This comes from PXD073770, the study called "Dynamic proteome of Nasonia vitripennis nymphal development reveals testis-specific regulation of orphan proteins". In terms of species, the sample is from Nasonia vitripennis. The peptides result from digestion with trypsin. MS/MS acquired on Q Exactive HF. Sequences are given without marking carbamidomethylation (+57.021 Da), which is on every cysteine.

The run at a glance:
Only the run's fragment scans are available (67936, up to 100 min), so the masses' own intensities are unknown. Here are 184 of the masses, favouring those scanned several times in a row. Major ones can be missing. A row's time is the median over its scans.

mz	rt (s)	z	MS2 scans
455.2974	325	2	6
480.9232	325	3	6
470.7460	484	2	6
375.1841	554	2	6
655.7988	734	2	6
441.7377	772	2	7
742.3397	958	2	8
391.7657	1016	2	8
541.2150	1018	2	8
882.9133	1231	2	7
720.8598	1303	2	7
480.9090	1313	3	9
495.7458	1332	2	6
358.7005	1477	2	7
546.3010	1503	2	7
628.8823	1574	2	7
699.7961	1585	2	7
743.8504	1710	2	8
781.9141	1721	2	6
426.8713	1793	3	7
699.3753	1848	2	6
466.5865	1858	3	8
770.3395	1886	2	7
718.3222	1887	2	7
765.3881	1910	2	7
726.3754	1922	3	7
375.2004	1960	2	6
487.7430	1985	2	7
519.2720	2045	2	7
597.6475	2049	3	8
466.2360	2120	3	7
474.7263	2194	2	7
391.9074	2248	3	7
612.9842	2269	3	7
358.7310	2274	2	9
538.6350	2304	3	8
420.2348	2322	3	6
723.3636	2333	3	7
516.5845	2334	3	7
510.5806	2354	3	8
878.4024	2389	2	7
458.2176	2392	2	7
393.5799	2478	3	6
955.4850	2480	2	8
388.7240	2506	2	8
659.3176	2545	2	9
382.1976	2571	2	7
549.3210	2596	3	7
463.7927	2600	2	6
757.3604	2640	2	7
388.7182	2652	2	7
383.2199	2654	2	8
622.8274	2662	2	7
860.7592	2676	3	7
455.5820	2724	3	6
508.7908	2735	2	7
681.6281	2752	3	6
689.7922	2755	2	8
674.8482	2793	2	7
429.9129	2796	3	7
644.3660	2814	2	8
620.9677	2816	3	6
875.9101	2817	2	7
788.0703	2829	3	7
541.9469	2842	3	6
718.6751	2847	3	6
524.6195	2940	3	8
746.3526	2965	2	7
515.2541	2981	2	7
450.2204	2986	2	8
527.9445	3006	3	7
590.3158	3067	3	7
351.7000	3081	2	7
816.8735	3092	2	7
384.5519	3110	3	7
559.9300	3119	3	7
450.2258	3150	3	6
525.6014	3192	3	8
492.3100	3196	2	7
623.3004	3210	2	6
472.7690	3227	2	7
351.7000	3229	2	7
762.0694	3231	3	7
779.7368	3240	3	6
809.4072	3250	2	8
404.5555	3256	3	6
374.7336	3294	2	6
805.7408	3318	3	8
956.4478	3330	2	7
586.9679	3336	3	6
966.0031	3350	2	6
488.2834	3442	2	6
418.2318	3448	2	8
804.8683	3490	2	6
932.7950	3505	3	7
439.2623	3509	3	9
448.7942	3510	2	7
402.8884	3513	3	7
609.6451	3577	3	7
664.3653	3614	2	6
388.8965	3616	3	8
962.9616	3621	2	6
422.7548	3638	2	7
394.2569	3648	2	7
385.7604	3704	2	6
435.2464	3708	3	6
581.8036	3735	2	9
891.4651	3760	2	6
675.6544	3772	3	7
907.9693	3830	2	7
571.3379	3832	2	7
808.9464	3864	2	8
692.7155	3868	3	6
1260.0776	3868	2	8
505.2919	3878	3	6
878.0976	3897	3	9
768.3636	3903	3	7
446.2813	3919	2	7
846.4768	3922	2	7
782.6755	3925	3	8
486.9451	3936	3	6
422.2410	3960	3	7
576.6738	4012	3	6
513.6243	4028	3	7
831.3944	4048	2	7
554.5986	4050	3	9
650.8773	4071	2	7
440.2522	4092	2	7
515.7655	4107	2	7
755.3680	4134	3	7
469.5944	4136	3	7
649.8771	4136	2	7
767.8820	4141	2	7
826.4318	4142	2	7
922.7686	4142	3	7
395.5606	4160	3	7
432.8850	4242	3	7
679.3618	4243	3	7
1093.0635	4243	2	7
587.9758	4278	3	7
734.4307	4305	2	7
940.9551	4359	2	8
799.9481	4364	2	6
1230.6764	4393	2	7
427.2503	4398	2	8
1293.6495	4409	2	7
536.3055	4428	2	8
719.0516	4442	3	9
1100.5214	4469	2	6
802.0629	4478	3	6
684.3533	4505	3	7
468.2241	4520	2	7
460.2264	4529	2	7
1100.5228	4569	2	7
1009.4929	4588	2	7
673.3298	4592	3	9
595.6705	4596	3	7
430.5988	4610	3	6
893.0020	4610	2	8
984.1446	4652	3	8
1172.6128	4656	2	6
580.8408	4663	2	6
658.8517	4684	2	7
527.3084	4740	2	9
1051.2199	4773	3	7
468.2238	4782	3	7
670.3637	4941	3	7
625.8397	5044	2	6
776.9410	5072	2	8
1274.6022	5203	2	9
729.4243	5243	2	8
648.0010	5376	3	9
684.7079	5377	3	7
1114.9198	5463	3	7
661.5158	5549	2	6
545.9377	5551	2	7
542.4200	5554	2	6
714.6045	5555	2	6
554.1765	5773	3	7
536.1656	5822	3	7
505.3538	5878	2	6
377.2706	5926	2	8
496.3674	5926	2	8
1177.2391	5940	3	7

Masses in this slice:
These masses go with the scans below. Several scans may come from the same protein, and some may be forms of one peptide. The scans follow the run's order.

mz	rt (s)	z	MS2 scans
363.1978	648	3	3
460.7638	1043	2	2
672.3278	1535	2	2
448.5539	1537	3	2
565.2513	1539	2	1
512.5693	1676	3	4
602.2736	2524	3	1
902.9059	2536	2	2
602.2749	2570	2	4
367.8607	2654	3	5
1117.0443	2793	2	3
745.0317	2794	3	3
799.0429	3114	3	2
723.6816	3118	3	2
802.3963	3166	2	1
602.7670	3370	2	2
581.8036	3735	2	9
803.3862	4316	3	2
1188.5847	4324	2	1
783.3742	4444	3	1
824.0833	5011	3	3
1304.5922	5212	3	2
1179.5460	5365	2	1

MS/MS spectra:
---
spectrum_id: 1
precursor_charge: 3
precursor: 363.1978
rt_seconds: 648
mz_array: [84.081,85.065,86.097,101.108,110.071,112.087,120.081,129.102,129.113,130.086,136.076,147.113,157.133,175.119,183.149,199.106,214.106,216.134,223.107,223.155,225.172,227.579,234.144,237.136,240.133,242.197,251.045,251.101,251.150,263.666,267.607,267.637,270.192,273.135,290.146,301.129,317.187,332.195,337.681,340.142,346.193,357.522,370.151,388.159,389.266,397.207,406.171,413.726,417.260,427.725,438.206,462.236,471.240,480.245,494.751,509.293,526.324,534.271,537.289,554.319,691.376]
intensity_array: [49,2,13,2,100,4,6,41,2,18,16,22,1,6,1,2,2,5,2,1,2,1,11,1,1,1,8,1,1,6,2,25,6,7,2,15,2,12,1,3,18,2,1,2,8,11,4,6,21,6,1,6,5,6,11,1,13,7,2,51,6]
Annotated peaks:
147.113	y1 +K
234.144	y2 +S
397.207	y3 +Y
199.106	y3^2
534.271	y4 +H
267.637	y4^2
270.192	b2 +RI
417.260	b3 +F
554.319	b4 +H
691.376	b5 +H
346.193	b5^2
427.725	b6^2 +Y
471.240	b7^2 +S
129.102	y1-18
130.086	y1-17
216.134	y2-18
537.289	b4-17
337.681	b5-17^2
462.236	b7-18^2
129.113	a1
242.197	a2
389.266	a3
526.324	a4
357.522	precursor-17^3
223.107	internal-YS-28
251.101	internal-YS
273.135	internal-HY-28
301.129	internal-HY
370.151	internal-HYS-18
388.159	internal-HYS
84.081	immonium K-17
86.097	immonium L/I
101.108	immonium K
110.071	immonium H
112.087	immonium R-17
120.081	immonium F
136.076	immonium Y
Putative peptide: RIFHHYSK [firm, 99%]
Source protein: Uncharacterized protein (100118565, A0A7M6UW47)

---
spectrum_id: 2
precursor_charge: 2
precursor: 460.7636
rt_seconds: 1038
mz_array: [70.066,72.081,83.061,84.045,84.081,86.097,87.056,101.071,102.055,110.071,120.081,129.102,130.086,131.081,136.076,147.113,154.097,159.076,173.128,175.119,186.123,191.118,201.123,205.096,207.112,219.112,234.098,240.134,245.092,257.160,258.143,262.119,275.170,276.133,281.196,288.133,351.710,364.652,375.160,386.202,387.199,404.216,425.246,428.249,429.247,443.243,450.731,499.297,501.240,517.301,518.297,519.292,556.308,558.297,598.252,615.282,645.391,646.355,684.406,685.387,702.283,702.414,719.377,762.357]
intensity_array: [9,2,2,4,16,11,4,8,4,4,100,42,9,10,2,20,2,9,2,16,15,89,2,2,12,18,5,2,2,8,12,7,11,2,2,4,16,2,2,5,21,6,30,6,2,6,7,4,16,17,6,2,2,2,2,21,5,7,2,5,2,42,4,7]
Annotated peaks:
147.113	y1 +K
275.170	y2 +Q
404.216	y3 +E
517.301	y4 +L
645.391	y5 +K
702.414	y6 +G
351.710	y6^2
425.246	y7^2 +F
219.112	b2 +AF
276.133	b3 +G
646.355	b6 +KLE
129.102	y1-18
130.086	y1-17
257.160	y2-18
258.143	y2-17
386.202	y3-18
684.406	y6-18
685.387	y6-17
387.199	b4-17
499.297	b5-18
191.118	a2
186.123	internal-GK
205.096	internal-FG
428.249	internal-GKLE
84.045	immonium E-18
84.081	immonium K-17
86.097	immonium L/I
101.071	immonium Q
102.055	immonium E
120.081	immonium F
Putative peptide: AFGKLEQK [firm, 99%]
Source protein: Uncharacterized protein (100118565, A0A7M6UW47)

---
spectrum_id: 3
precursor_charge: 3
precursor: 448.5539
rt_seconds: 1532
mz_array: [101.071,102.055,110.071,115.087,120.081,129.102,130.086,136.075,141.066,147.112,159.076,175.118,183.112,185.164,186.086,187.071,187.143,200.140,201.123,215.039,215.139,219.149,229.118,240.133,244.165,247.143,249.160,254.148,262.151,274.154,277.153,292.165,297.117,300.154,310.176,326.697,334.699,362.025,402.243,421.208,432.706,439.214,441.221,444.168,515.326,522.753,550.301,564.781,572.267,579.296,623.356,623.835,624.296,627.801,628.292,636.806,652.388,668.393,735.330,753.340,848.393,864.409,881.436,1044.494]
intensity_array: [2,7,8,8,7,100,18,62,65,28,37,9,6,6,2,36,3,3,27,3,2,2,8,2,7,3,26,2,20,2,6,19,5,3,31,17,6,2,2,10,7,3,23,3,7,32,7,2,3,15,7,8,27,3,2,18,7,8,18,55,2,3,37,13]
Annotated peaks:
147.112	y1 +K
310.176	y2 +Y
439.214	y3 +E
624.296	y5 +GQ
753.340	y6 +E
881.436	y7 +K
441.221	y7^2
1044.494	y8 +Y
522.753	y8^2
579.296	y9^2 +L
636.806	y10^2 +D
187.071	b2 +AD
300.154	b3 +L
129.102	y1-18
130.086	y1-17
292.165	y2-18
421.208	y3-18
735.330	y6-18
864.409	y7-17
432.706	y7-17^2
627.801	y10-18^2
628.292	y10-17^2
159.076	a2
186.086	internal-GQ
201.123	internal-DL-28
229.118	internal-DL
249.160	internal-LY-28
277.153	internal-LY
444.168	internal-EGQE
101.071	immonium Q
102.055	immonium E
136.075	immonium Y
Putative peptide: ADLYKEGQEYK [firm, 99%]
Source protein: Uncharacterized protein (100118565, A0A7M6UW47)

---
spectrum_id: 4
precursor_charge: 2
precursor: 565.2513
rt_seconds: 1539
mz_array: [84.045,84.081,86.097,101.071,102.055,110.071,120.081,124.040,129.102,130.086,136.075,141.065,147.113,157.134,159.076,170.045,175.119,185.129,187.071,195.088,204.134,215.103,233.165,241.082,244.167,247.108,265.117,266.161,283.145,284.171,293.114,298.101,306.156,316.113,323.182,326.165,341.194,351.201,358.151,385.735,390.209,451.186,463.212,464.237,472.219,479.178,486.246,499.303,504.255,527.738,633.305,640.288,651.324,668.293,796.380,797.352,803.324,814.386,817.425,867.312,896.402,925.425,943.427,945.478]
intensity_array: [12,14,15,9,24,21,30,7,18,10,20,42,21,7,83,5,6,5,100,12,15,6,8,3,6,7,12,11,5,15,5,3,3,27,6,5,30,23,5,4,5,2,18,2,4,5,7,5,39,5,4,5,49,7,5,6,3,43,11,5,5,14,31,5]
Annotated peaks:
147.113	y1 +K
284.171	y2 +H
341.194	y3 +G
504.255	y4 +Y
651.324	y5 +F
326.165	y5^2
814.386	y6 +Y
943.427	y7 +E
472.219	y7^2
187.071	b2 +GE
316.113	b3 +E
479.178	b4 +Y
129.102	y1-18
130.086	y1-17
266.161	y2-18
323.182	y3-18
486.246	y4-18
925.425	y7-18
463.212	y7-18^2
527.738	y8-18^2
298.101	b3-18
159.076	a2
195.088	internal-GH
265.117	internal-EY-28
293.114	internal-EY
358.151	internal-YGH
84.045	immonium E-18
84.081	immonium K-17
102.055	immonium E
110.071	immonium H
120.081	immonium F
136.075	immonium Y
Putative peptide: GEEYFYGHK [firm, 99%]
Source protein: Uncharacterized protein (100118565, A0A7M6UW47)

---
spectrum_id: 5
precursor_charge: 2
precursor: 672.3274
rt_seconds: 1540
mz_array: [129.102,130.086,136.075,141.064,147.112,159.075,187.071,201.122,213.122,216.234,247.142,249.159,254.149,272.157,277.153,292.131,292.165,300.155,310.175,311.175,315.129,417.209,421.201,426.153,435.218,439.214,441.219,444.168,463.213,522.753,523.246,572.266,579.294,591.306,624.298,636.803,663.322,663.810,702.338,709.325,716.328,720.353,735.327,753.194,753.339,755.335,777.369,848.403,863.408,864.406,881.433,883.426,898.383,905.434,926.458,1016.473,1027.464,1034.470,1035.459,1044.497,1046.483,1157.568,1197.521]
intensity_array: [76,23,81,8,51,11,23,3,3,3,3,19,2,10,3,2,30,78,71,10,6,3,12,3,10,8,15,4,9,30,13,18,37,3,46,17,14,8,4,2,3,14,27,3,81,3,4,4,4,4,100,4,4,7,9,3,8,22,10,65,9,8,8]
Same neutral mass as scan 3, at another charge and at about the same time. The peaks in common include scan 3's y5, y6, y7, y7^2, y8, y8^2, y9^2 and y10^2.
Annotated peaks:
147.112	y1 +K
310.175	y2 +Y
439.214	y3 +E
624.298	y5 +GQ
753.339	y6 +E
881.433	y7 +K
441.219	y7^2
1044.497	y8 +Y
522.753	y8^2
1157.568	y9 +L
579.294	y9^2
636.803	y10^2 +D
187.071	b2 +AD
300.155	b3 +L
463.213	b4 +Y
591.306	b5 +K
720.353	b6 +E
777.369	b7 +G
905.434	b8 +Q
1034.470	b9 +E
129.102	y1-18
130.086	y1-17
292.165	y2-18
421.201	y3-18
735.327	y6-18
864.406	y7-17
1027.464	y8-17
702.338	b6-18
1016.473	b9-18
159.075	a2
272.157	a3
663.322	precursor-18^2
663.810	precursor-17^2
249.159	internal-LY-28
277.153	internal-LY
315.129	internal-EGQ
444.168	internal-EGQE
136.075	immonium Y
Putative peptide: ADLYKEGQEYK [firm, 99%]
Source protein: Uncharacterized protein (100118565, A0A7M6UW47)

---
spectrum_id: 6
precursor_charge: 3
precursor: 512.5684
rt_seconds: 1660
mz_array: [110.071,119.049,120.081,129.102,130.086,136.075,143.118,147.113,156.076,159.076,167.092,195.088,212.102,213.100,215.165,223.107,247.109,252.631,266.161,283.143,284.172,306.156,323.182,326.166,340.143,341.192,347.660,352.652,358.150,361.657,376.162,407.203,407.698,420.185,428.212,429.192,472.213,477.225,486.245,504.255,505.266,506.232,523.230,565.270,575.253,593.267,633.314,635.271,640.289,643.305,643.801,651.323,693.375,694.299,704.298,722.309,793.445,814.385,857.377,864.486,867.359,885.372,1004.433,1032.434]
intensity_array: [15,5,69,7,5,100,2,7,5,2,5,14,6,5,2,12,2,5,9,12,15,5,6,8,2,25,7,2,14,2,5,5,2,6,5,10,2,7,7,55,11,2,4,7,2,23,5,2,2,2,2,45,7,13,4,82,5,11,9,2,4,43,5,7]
Relative to scan 4, this peptide measures about 406.20 Da heavier. Recurring here: that scan's y1, y2, y3, y4, y5, y5^2, y6 and y7^2. Moved by the same mass: that scan's b2 to 593.267 (b5 here), b3 to 722.309 (b6 here), b4 to 885.372 (b7 here).
Annotated peaks:
147.113	y1 +K
284.172	y2 +H
341.192	y3 +G
504.255	y4 +Y
252.631	y4^2
651.323	y5 +F
326.166	y5^2
814.385	y6 +Y
407.698	y6^2
472.213	y7^2 +E
643.305	y10^2 +RGE
407.203	b3 +SYR
593.267	b5 +GE
722.309	b6 +E
361.657	b6^2
885.372	b7 +Y
1032.434	b8 +F
129.102	y1-18
130.086	y1-17
266.161	y2-18
323.182	y3-18
486.245	y4-18
575.253	b5-18
704.298	b6-18
352.652	b6-18^2
867.359	b7-18
223.107	a2
565.270	a5
857.377	a7
167.092	internal-GH-28
195.088	internal-GH
358.150	internal-YGH
506.232	internal-YRGE
110.071	immonium H
120.081	immonium F
136.075	immonium Y
643.801	y10^2 isotope
Putative peptide: SYRGEEYFYGHK [firm, 99%]
Source protein: Uncharacterized protein (100118565, A0A7M6UW47)

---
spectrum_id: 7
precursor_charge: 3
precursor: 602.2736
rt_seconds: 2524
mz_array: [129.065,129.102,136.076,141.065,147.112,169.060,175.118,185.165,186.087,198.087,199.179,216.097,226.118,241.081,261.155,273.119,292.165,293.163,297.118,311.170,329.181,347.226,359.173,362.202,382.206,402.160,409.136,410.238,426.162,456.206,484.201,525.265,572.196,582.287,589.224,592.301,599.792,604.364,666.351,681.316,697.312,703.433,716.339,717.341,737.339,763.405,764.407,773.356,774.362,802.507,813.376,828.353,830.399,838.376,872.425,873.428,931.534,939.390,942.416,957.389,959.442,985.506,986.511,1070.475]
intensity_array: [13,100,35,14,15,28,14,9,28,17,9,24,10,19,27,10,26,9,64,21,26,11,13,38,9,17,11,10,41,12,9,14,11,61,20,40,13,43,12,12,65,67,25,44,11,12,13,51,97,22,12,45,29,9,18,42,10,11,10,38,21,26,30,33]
Annotated peaks:
147.112	y1 +K
261.155	y2 +N
362.202	y3 +T
525.265	y4 +Y
582.287	y5 +G
697.312	y6 +D
828.353	y7 +M
957.389	y8 +E
1070.475	y9 +I
599.792	y10^2 +K
681.316	y11^2 +Y
838.376	y14^2 +GQE
129.102	y1-18
939.390	y8-18
169.060	b2-18
297.118	b3-18
426.162	b4-18
589.224	b5-18
830.399	b7-18
959.442	b8-18
136.076	immonium Y
Putative peptide: EGQEYKIEMDGYTNK [firm, 99%]
Source protein: Uncharacterized protein (100118565, A0A7M6UW47)
Another precursor seems to contribute: QSLVGPPESMR, charge 2, m/z 600.80; its peaks: y1 175.118, b2 216.097, b3 329.181, y6 716.339, y7 773.356, y8 872.425, y9 985.506

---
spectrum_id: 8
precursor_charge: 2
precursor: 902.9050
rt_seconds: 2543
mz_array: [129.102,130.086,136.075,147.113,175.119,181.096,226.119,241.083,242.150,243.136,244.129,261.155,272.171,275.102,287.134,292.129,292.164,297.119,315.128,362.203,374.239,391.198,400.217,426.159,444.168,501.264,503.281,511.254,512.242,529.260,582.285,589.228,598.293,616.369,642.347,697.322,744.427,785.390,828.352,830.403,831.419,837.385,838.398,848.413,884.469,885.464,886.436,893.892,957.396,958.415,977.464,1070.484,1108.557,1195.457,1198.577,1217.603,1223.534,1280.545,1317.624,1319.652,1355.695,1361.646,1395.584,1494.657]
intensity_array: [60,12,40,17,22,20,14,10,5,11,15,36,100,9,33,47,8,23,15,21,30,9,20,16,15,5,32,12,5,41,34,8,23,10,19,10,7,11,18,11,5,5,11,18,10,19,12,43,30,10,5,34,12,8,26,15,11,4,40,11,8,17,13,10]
The same neutral mass as scan 7, in a different charge state and at about the same time. The peaks in common include that scan's y1, y2, y3, y5, y6, y7, y8 and y9.
Annotated peaks:
147.113	y1 +K
261.155	y2 +N
362.203	y3 +T
582.285	y5 +GY
697.322	y6 +D
828.352	y7 +M
957.396	y8 +E
1070.484	y9 +I
1198.577	y10 +K
1361.646	y11 +Y
838.398	y14^2 +GQE
315.128	b3 +EGQ
444.168	b4 +E
848.413	b7 +YKI
977.464	b8 +E
1223.534	b10 +MD
1280.545	b11 +G
129.102	y1-18
130.086	y1-17
244.129	y2-17
297.119	b3-18
426.159	b4-18
589.228	b5-18
830.403	b7-18
287.134	a3
893.892	precursor-18^2
243.136	internal-IE
292.164	internal-YK
136.075	immonium Y
Putative peptide: EGQEYKIEMDGYTNK [firm, 99%]
Source protein: Uncharacterized protein (100118565, A0A7M6UW47)

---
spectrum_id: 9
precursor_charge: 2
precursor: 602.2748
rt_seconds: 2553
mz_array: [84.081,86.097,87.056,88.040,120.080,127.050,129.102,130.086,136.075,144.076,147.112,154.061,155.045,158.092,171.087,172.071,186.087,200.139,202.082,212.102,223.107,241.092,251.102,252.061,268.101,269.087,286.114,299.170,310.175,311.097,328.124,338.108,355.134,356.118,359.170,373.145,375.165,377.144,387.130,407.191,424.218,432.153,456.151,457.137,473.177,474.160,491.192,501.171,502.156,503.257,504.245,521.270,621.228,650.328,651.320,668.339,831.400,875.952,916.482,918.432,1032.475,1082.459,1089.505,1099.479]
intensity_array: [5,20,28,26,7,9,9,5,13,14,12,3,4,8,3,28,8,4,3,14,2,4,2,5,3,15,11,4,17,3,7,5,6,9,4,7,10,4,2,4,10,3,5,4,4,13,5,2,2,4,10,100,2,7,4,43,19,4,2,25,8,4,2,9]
Annotated peaks:
147.112	y1 +K
310.175	y2 +Y
424.218	y3 +N
521.270	y4 +P
668.339	y5 +F
831.400	y6 +Y
918.432	y7 +S
1032.475	y8 +N
1089.505	y9 +G
172.071	b2 +NG
286.114	b3 +N
373.145	b4 +S
129.102	y1-18
130.086	y1-17
407.191	y3-17
503.257	y4-18
504.245	y4-17
154.061	b2-18
155.045	b2-17
268.101	b3-18
269.087	b3-17
355.134	b4-18
356.118	b4-17
87.056	a1
144.076	a2
202.082	internal-NS
212.102	internal-PN
223.107	internal-SY-28
251.102	internal-SY
359.170	internal-FPN
375.165	internal-PNY
84.081	immonium K-17
120.080	immonium F
136.075	immonium Y
Putative peptide: NGNSYFPNYK [firm, 99%]
Source protein: Uncharacterized protein (100118565, A0A7M6UW47)

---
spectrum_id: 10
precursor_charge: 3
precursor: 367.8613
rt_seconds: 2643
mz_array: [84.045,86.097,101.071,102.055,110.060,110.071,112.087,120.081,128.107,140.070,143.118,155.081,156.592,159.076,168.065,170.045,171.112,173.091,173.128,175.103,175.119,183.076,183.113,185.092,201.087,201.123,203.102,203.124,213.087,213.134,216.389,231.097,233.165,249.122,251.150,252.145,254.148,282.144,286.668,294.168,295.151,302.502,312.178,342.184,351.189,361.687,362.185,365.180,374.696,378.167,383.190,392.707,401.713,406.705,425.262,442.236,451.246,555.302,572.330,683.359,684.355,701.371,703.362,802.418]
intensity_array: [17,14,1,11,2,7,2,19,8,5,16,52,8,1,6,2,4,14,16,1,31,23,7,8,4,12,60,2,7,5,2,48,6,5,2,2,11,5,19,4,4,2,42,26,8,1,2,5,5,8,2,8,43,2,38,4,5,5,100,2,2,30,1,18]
Annotated peaks:
175.119	y1 +R
312.178	y2 +H
156.592	y2^2
425.262	y3 +L
213.134	y3^2
572.330	y4 +F
286.668	y4^2
701.371	y5 +E
351.189	y5^2
802.418	y6 +T
401.713	y6^2
451.246	y7^2 +V
201.087	b2 +EA
294.168	y2-18
295.151	y2-17
555.302	y4-17
683.359	y5-18
342.184	y5-18^2
392.707	y6-18^2
183.076	b2-18
282.144	b3-18
383.190	b4-18
102.055	a1
173.091	a2
362.185	precursor-17^3
143.118	internal-AV-28
171.112	internal-AV
173.128	internal-VT-28
183.113	internal-VT-18
201.123	internal-VT
203.102	internal-TE-28
213.087	internal-TE-18
231.097	internal-TE
251.150	internal-LH
378.167	internal-TEF
84.045	immonium E-18
86.097	immonium L/I
110.071	immonium H
112.087	immonium R-17
120.081	immonium F
Putative peptide: EAVTEFLHR [firm, 99%]
Source protein: Uncharacterized protein (100118565, A0A7M6UW47)

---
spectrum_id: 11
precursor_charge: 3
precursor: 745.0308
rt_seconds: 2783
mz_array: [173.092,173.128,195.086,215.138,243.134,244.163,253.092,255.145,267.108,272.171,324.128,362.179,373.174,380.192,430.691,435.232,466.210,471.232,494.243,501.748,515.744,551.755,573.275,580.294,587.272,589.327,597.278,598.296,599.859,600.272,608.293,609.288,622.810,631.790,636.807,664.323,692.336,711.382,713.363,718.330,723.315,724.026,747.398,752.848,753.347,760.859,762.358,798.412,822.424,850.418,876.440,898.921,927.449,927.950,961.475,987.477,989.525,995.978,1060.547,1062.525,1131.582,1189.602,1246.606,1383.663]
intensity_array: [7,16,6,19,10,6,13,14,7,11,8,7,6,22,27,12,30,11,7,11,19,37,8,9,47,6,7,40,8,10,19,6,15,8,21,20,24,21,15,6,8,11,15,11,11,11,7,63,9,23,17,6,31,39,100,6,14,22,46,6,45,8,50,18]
Annotated peaks:
272.171	y2 +PR
435.232	y3 +Y
598.296	y4 +Y
711.382	y5 +I
798.412	y6 +S
961.475	y7 +Y
1060.547	y8 +V
1131.582	y9 +A
1246.606	y10 +D
1383.663	y11 +H
692.336	y11^2
760.859	y12^2 +H
927.449	y15^2 +GYL
995.978	y16^2 +H
664.323	y16^3
243.134	b2 +LE
380.192	b3 +H
600.272	b5 +GY
713.363	b6 +L
850.418	b7 +H
987.477	b8 +H
494.243	b8^2
551.755	b9^2 +D
587.272	b10^2 +A
636.807	b11^2 +V
255.145	y2-17
362.179	b3-18
752.848	b13-18^2
215.138	a2
822.424	a7
195.086	internal-HG
253.092	internal-HD
267.108	internal-EH
324.128	internal-EHG
471.232	internal-HGYL
753.347	b13-18^2 isotope
927.950	y15^2 isotope
Putative peptide: LEHGYLHHDAVYSIYYPR [firm, 99%]
Source protein: Uncharacterized protein (100118565, A0A7M6UW47)
Another precursor seems to contribute: TAEEALESAGLASNK, charge 2, m/z 745.87; its peaks: b2 173.092, y6 589.327, y8 747.398, y9 876.440, y10 989.525, y12 1189.602

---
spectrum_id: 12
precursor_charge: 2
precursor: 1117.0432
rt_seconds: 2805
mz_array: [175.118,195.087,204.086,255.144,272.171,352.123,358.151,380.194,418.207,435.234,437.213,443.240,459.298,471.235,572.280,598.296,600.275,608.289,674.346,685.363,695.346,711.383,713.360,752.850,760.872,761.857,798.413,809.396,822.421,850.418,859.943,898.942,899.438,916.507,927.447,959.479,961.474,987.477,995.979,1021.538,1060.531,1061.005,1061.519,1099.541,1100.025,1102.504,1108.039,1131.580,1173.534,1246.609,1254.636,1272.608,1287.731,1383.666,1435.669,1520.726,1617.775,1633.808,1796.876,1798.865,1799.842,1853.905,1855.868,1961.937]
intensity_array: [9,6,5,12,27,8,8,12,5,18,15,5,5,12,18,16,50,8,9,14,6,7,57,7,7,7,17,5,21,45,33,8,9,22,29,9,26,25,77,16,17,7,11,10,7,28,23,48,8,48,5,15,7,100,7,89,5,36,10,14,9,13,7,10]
The same neutral mass as scan 11, in a different charge state and at about the same time. The peaks in common include scan 11's y6, y7, y9, y10, y11, y12^2, y15^2 and y16^2.
Annotated peaks:
175.118	y1 +R
272.171	y2 +P
435.234	y3 +Y
598.296	y4 +Y
711.383	y5 +I
798.413	y6 +S
961.474	y7 +Y
1131.580	y9 +AV
1246.609	y10 +D
1383.666	y11 +H
1520.726	y12 +H
760.872	y12^2
1633.808	y13 +L
1796.876	y14 +Y
898.942	y14^2
1853.905	y15 +G
927.447	y15^2
995.979	y16^2 +H
380.194	b3 +LEH
437.213	b4 +G
600.275	b5 +Y
713.360	b6 +L
850.418	b7 +H
987.477	b8 +H
1102.504	b9 +D
1173.534	b10 +A
1272.608	b11 +V
1435.669	b12 +Y
761.857	b13^2 +S
1798.865	b15 +IY
255.144	y2-17
418.207	y3-17
695.346	b6-18
752.850	b13-18^2
1617.775	b14-18
809.396	b14-18^2
572.280	a5
685.363	a6
822.421	a7
959.479	a8
1108.039	precursor-18^2
195.087	internal-HG
358.151	internal-HGY
471.235	internal-HGYL
899.438	y14^2 isotope
Putative peptide: LEHGYLHHDAVYSIYYPR [firm, 99%]
Source protein: Uncharacterized protein (100118565, A0A7M6UW47)

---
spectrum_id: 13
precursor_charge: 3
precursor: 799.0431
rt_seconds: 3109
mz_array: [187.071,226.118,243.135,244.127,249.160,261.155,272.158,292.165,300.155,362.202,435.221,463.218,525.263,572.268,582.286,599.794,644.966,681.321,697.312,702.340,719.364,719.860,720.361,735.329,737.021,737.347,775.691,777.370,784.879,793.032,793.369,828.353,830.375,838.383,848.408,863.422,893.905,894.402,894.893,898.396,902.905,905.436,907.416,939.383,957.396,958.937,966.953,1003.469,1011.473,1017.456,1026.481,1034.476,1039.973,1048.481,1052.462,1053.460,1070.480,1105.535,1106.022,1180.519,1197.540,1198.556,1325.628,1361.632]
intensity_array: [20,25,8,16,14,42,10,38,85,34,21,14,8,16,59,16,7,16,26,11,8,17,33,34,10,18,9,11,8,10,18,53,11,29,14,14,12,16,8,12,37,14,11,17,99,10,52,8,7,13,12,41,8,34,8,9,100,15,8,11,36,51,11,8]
Relative to scan 7, the neutral mass is about 590.31 Da heavier. Recurring here: scan 7's y5, y6, y7, y8, y9, y10^2, y11^2 and y14^2.
Annotated peaks:
261.155	y2 +NK
362.202	y3 +T
525.263	y4 +Y
582.286	y5 +G
697.312	y6 +D
828.353	y7 +M
957.396	y8 +E
1070.480	y9 +I
599.794	y10^2 +K
1361.632	y11 +Y
681.321	y11^2
838.383	y14^2 +GQE
902.905	y15^2 +E
966.953	y16^2 +K
1048.481	y17^2 +Y
737.021	y18^3 +L
187.071	b2 +AD
300.155	b3 +L
463.218	b4 +Y
720.361	b6 +KE
777.370	b7 +G
905.436	b8 +Q
1034.476	b9 +E
1197.540	b10 +Y
1325.628	b11 +K
719.860	b12^2 +I
907.416	b15^2 +EMD
1017.456	b17^2 +GY
244.127	y2-17
939.383	y8-18
1052.462	y9-18
1053.460	y9-17
893.905	y15-18^2
1039.973	y17-17^2
702.340	b6-18
1180.519	b10-17
272.158	a3
435.221	a4
793.032	precursor-18^3
793.369	precursor-17^3
243.135	internal-IE
292.165	internal-YK
894.402	y15-18^2 isotope
Putative peptide: ADLYKEGQEYKIEMDGYTNK [firm, 99%]
Source protein: Uncharacterized protein (100118565, A0A7M6UW47)

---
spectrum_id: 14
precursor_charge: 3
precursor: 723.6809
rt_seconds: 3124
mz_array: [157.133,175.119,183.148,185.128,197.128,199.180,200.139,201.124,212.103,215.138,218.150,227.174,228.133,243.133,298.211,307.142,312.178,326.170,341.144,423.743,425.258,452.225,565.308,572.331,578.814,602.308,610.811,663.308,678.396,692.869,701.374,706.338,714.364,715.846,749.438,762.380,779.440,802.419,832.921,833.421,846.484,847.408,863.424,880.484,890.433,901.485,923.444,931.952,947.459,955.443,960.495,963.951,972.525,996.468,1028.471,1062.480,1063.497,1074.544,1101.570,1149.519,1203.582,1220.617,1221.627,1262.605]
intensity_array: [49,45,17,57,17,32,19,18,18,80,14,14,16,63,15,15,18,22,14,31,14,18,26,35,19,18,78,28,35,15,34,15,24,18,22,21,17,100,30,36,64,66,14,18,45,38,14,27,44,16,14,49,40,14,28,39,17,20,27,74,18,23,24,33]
Relative to scan 10, this peptide measures about 1067.46 Da heavier. Recurring here: scan 10's y1, y2, y3, y4, y5 and y6.
Annotated peaks:
175.119	y1 +R
312.178	y2 +H
425.258	y3 +L
572.331	y4 +F
701.374	y5 +E
802.419	y6 +T
901.485	y7 +V
972.525	y8 +A
1101.570	y9 +E
832.921	y14^2
890.433	y15^2 +D
963.951	y16^2 +M[Oxidation]
1028.471	y17^2 +E
243.133	b2 +IE
714.364	y12-17^2
931.952	y16-64^2
955.443	y16-17^2
996.468	y17-64^2
326.170	b3-64
215.138	a2
833.421	y14^2 isotope
Putative peptide: IEM[Oxidation]DGYTNKEAVTEFLHR [firm, 99%]
Source protein: Uncharacterized protein (100118565, A0A7M6UW47)

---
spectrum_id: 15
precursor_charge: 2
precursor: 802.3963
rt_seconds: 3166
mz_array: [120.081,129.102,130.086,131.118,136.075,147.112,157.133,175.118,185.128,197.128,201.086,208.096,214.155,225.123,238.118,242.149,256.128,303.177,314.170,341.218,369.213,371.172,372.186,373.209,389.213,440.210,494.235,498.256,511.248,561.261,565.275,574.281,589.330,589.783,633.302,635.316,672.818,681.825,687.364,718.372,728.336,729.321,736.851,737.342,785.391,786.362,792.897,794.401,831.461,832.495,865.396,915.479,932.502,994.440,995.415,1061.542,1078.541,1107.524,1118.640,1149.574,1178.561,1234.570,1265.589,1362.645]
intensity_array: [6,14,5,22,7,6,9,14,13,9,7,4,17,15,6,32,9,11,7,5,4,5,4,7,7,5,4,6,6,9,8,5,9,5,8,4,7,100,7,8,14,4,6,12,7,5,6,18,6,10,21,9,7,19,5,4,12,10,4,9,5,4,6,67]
Annotated peaks:
175.118	y1 +R
494.235	y4 +TSM
565.275	y5 +A
728.336	y6 +Y
865.396	y7 +H
994.440	y8 +E
1107.524	y9 +L
1178.561	y10 +A
589.783	y10^2
1265.589	y11 +S
633.302	y11^2
1362.645	y12 +P
681.825	y12^2
242.149	b2 +LQ
672.818	y12-18^2
736.851	y13-18^2
737.342	y13-17^2
225.123	b2-17
214.155	a2
157.133	internal-AL-28
185.128	internal-AL
238.118	internal-PSA-18
256.128	internal-PSA
314.170	internal-ALE
369.213	internal-PSAL
498.256	internal-PSALE
635.316	internal-PSALEH
136.075	immonium Y
Putative peptide: LQPSALEHYATSMR [firm, 99%]
Source protein: Uncharacterized protein (100118565, A0A7M6UW47)

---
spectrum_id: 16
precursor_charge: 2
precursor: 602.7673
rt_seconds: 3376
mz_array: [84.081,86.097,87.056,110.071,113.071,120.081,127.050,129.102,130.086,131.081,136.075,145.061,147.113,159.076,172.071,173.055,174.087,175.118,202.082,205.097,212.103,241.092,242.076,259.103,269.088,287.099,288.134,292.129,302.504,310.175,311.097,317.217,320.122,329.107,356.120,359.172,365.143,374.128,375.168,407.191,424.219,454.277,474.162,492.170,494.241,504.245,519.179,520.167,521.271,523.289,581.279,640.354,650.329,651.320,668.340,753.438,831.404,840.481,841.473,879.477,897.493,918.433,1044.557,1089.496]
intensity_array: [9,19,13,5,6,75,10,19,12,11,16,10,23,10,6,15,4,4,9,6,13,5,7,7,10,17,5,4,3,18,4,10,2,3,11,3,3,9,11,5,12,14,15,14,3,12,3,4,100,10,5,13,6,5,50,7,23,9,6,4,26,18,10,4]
Relative to scan 9, this peptide measures about 0.98 Da heavier. The peaks in common include scan 9's y1, y2, y3, y4, y5, y6, y7 and y9. Shifted by that mass: scan 9's b2 to 173.055, b3 to 287.099, b4 to 374.128.
Annotated peaks:
147.113	y1 +K
310.175	y2 +Y
424.219	y3 +N
521.271	y4 +P
668.340	y5 +F
831.404	y6 +Y
918.433	y7 +S
1089.496	y9 +GN
173.055	b2 +N[Deamidated]G
287.099	b3 +N
374.128	b4 +S
129.102	y1-18
130.086	y1-17
407.191	y3-17
504.245	y4-17
269.088	b3-18
356.120	b4-18
519.179	b5-18
520.167	b5-17
145.061	a2
259.103	a3
172.071	internal-GN
174.087	internal-NS-28
202.082	internal-NS
212.103	internal-PN
359.172	internal-FPN
365.143	internal-NSY
375.168	internal-PNY
84.081	immonium K-17
87.056	immonium N
120.081	immonium F
136.075	immonium Y
Putative peptide: N[Deamidated]GNSYFPNYK [firm, 99%]
Source protein: Uncharacterized protein (100118565, A0A7M6UW47)

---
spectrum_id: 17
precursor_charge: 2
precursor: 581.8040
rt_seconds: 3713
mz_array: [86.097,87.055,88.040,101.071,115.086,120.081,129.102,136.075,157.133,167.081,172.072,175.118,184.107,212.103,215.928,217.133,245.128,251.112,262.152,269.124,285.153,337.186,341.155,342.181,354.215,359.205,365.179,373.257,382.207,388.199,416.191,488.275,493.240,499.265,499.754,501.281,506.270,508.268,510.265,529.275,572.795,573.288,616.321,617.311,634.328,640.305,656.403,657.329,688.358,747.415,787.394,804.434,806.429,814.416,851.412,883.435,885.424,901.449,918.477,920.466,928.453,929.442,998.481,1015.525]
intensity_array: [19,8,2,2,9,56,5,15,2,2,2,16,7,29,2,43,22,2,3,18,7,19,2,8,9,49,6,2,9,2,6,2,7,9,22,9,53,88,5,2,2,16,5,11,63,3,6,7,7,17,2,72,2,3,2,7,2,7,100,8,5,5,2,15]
Annotated peaks:
175.118	y1 +R
262.152	y2 +S
359.205	y3 +P
506.270	y4 +F
634.328	y5 +Q
747.415	y6 +L
804.434	y7 +G
918.477	y8 +N
1015.525	y9 +P
508.268	y9^2
245.128	b2 +FP
416.191	b4 +NG
529.275	b5 +L
657.329	b6 +Q
901.449	b8 +FP
616.321	y5-18
499.265	y9-18^2
499.754	y9-17^2
640.305	b6-17
883.435	b8-18
217.133	a2
388.199	a4
501.281	a5
572.795	precursor-18^2
573.288	precursor-17^2
172.072	internal-NG
184.107	internal-PN-28
212.103	internal-PN
269.124	internal-PNG
285.153	internal-NGL
382.207	internal-PNGL
510.265	internal-PNGLQ
86.097	immonium L/I
87.055	immonium N
101.071	immonium Q
120.081	immonium F
Putative peptide: FPNGLQFPSR [firm, 99%]
Source protein: Uncharacterized protein (100118565, A0A7M6UW47)

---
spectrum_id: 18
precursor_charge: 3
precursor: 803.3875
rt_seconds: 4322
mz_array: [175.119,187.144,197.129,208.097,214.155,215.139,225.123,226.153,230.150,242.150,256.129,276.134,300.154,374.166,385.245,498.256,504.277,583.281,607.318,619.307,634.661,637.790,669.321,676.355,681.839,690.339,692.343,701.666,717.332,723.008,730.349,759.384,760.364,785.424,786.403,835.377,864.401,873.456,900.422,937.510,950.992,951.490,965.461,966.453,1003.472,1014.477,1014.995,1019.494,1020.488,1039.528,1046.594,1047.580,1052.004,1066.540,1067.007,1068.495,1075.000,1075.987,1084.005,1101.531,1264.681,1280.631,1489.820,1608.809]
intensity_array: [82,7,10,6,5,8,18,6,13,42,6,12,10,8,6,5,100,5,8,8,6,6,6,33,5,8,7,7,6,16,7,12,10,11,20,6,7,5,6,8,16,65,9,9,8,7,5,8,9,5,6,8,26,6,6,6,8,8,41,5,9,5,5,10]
Annotated peaks: none
Putative peptide: no confident match

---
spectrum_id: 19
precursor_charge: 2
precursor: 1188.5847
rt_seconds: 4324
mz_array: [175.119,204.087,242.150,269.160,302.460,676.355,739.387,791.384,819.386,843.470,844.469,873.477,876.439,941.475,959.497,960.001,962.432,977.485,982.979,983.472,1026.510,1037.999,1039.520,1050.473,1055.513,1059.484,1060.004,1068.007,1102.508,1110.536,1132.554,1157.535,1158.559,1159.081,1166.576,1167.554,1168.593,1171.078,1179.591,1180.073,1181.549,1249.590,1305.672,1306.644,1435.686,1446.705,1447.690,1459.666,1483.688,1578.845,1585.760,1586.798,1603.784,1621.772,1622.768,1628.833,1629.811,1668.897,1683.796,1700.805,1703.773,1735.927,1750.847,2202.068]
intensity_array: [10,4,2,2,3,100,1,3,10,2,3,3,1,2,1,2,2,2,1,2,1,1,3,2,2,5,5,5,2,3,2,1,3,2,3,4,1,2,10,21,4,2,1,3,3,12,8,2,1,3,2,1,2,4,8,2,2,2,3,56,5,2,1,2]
Relative to scan 15, the neutral mass is about 772.38 Da heavier. The peaks in common include that scan's b2 and y1. Shifted by that mass, divided by the ion's charge: scan 15's y12^2 to 1068.007 (y18^2 here).
Annotated peaks:
175.119	y1 +R
676.355	y5
791.384	y6 +D
819.386	y13^2
1068.007	y18^2
242.150	b2 +LQ
1039.520	b9
1585.760	b14
1700.805	b15 +D
1249.590	y10-17
1483.688	y12-17
1059.484	y18-17^2
1683.796	b15-17
1180.073	precursor-17^2
Putative peptide: LQPSALEHYATSMRDPAFWR [good, 90%]
Source protein: Uncharacterized protein (100118565, A0A7M6UW47)

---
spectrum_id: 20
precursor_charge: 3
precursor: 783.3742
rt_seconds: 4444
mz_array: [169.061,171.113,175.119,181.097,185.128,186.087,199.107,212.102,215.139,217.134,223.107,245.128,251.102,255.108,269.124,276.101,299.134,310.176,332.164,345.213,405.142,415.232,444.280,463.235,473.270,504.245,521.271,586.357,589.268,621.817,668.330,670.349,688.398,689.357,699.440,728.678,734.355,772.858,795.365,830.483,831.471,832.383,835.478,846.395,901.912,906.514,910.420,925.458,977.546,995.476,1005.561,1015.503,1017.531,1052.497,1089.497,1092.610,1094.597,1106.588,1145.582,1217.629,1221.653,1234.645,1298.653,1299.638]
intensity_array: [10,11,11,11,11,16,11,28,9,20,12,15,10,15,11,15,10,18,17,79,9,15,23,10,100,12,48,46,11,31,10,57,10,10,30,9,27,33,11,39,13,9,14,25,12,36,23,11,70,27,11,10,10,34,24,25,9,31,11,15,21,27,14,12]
Against scan 16, the neutral mass is about 1143.58 Da heavier. Shared peaks include scan 16's y2, y4 and y9.
Annotated peaks:
310.176	y2 +YK
521.271	y4 +PN
1089.497	y9
772.858	y13^2
846.395	y14^2 +F
910.420	y15^2 +Q
995.476	y17^2 +GL
1052.497	y18^2 +N
734.355	y19^3 +P
245.128	b2 +FP
504.245	y4-17
901.912	y15-17^2
832.383	b15-17^2
217.134	a2
269.124	internal-PNG
Putative peptide: FPNGLQFPSRN[Deamidated]GNSYFPNYK [good, 90%]
Source protein: Uncharacterized protein (100118565, A0A7M6UW47)

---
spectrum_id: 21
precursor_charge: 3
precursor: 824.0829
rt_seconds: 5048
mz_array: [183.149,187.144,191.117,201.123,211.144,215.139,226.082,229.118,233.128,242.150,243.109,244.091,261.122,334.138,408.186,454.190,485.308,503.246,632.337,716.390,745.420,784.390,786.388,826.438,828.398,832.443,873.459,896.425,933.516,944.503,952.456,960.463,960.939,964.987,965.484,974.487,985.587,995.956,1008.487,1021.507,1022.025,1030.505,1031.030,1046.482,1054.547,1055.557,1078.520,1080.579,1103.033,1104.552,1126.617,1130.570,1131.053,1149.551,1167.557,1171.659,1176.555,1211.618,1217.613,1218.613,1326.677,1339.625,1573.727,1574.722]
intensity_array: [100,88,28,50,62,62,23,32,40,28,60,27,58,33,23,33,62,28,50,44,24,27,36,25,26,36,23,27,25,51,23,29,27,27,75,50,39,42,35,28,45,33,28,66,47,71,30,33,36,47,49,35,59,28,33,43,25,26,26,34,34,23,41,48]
Annotated peaks:
1176.555	y9
1339.625	y10 +Y
1573.727	y12 +PH
786.388	y19^3
211.144	b2 +LP
183.149	a2
1574.722	y12 isotope
Putative peptide: LPPLYEIAPHYFYNSELFEK [tentative, 60%]
Source protein: Uncharacterized protein (100118565, A0A7M6UW47), if the peptide is right

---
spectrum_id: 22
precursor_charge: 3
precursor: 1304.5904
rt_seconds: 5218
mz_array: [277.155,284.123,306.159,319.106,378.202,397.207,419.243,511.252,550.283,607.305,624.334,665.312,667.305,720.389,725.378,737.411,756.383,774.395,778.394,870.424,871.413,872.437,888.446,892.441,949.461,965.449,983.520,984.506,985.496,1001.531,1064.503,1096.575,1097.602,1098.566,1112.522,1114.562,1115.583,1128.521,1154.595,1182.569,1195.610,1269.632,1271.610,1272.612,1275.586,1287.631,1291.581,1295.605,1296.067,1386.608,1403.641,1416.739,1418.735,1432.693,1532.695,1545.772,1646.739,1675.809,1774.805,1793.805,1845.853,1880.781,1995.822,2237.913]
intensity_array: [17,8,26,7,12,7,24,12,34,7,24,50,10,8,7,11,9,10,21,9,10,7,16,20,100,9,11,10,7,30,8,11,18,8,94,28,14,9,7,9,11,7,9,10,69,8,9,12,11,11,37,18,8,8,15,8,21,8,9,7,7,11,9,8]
Annotated peaks:
306.159	y2 +MR
419.243	y3 +L
550.283	y4 +M
665.312	y5 +D
778.394	y6 +I
892.441	y7 +N
949.461	y8 +G
1112.522	y9 +Y
1275.586	y10 +Y
1403.641	y11 +Q
1532.695	y12 +E
1646.739	y13 +N
1880.781	y15 +SM[Oxidation]
1995.822	y16 +D
2237.913	y19 +GNA
277.155	b2 +IY
378.202	b3 +T
774.395	b7
888.446	b8 +N
1001.531	b9 +I
1386.608	y11-17
871.413	b8-17
983.520	b9-18
984.506	b9-17
284.123	internal-PEG
319.106	internal-GNM[Oxidation]
397.207	internal-PEGL
511.252	internal-PEGLN
624.334	internal-PEGLNI
Putative peptide: IYTPEGLNILGNM[Oxidation]IEGNADSM[Oxidation]NEQYYGNIDMLMR [firm, 99%]
Source protein: Uncharacterized protein (100118565, A0A7M6UW47)

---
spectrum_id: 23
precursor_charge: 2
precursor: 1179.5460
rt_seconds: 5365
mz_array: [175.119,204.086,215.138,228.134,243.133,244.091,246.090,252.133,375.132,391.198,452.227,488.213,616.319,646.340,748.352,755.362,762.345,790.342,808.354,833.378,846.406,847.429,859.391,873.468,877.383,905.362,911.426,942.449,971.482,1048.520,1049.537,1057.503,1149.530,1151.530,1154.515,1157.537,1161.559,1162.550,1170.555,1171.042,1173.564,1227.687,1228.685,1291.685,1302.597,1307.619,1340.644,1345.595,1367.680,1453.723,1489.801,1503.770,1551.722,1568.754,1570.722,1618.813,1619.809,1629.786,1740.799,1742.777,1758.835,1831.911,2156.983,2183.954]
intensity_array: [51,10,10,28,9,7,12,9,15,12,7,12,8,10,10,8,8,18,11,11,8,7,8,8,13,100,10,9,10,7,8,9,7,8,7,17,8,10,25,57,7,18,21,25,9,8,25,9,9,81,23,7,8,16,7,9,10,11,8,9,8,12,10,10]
Annotated peaks:
175.119	y1 +R
616.319	y4 +FFF
942.449	y6 +YY
1340.644	y10
1453.723	y11 +I
1568.754	y12 +D
228.134	b2 +LN
391.198	b3 +Y
790.342	b6 +FTE[Cation:Na]
905.362	b7 +D
1302.597	b11
1742.777	b14 +NYY
2183.954	b17 +FFF
452.227	y3-17
1551.722	y12-17
762.345	a6
1171.042	precursor-17^2
Putative peptide: LNYFTEDIGLNNYYFFFR + a sodium ion in place of a proton (+21.982 Da) (site open) [good, 90%]
Source protein: Uncharacterized protein (100118565, A0A7M6UW47)

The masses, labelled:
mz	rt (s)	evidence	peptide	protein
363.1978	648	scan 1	RIFHHYSK	Uncharacterized protein (A0A7M6UW47)
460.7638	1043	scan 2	AFGKLEQK	Uncharacterized protein (A0A7M6UW47)
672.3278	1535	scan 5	ADLYKEGQEYK	Uncharacterized protein (A0A7M6UW47)
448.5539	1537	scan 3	ADLYKEGQEYK	Uncharacterized protein (A0A7M6UW47)
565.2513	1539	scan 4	GEEYFYGHK	Uncharacterized protein (A0A7M6UW47)
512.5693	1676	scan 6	SYRGEEYFYGHK	Uncharacterized protein (A0A7M6UW47)
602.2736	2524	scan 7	EGQEYKIEMDGYTNK	Uncharacterized protein (A0A7M6UW47)
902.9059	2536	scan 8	EGQEYKIEMDGYTNK	Uncharacterized protein (A0A7M6UW47)
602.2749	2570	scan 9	NGNSYFPNYK	Uncharacterized protein (A0A7M6UW47)
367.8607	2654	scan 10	EAVTEFLHR	Uncharacterized protein (A0A7M6UW47)
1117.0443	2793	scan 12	LEHGYLHHDAVYSIYYPR	Uncharacterized protein (A0A7M6UW47)
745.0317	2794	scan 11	LEHGYLHHDAVYSIYYPR	Uncharacterized protein (A0A7M6UW47)
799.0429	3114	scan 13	ADLYKEGQEYKIEMDGYTNK	Uncharacterized protein (A0A7M6UW47)
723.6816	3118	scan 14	IEM[Oxidation]DGYTNKEAVTEFLHR	Uncharacterized protein (A0A7M6UW47)
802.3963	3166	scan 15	LQPSALEHYATSMR	Uncharacterized protein (A0A7M6UW47)
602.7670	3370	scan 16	N[Deamidated]GNSYFPNYK	Uncharacterized protein (A0A7M6UW47)
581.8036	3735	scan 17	FPNGLQFPSR	Uncharacterized protein (A0A7M6UW47)
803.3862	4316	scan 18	no label	-
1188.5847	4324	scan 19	LQPSALEHYATSMRDPAFWR	Uncharacterized protein (A0A7M6UW47)
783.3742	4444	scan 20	FPNGLQFPSRN[Deamidated]GNSYFPNYK	Uncharacterized protein (A0A7M6UW47)
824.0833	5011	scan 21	LPPLYEIAPHYFYNSELFEK (uncertain)	Uncharacterized protein (A0A7M6UW47), if the peptide is right
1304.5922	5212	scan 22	IYTPEGLNILGNM[Oxidation]IEGNADSM[Oxidation]NEQYYGNIDMLMR	Uncharacterized protein (A0A7M6UW47)
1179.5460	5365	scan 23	LNYFTEDIGLNNYYFFFR and a sodium ion in place of a proton (+21.982 Da), position not fixed by the fragments	Uncharacterized protein (A0A7M6UW47)

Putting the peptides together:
- Scans 1, 2, 3, 4, 5, 6, 7, 8, 9, 10, 11, 12, 13, 14, 15, 16, 17, 19, 20, 22 and 23: 17 peptides of Uncharacterized protein (100118565, A0A7M6UW47). These scans cover residues 56-102, 183-190, 219-236, 253-264, 301-320, 353-386, 401-420 and 424-431 of its 683 residues. Scan 21 may belong here too.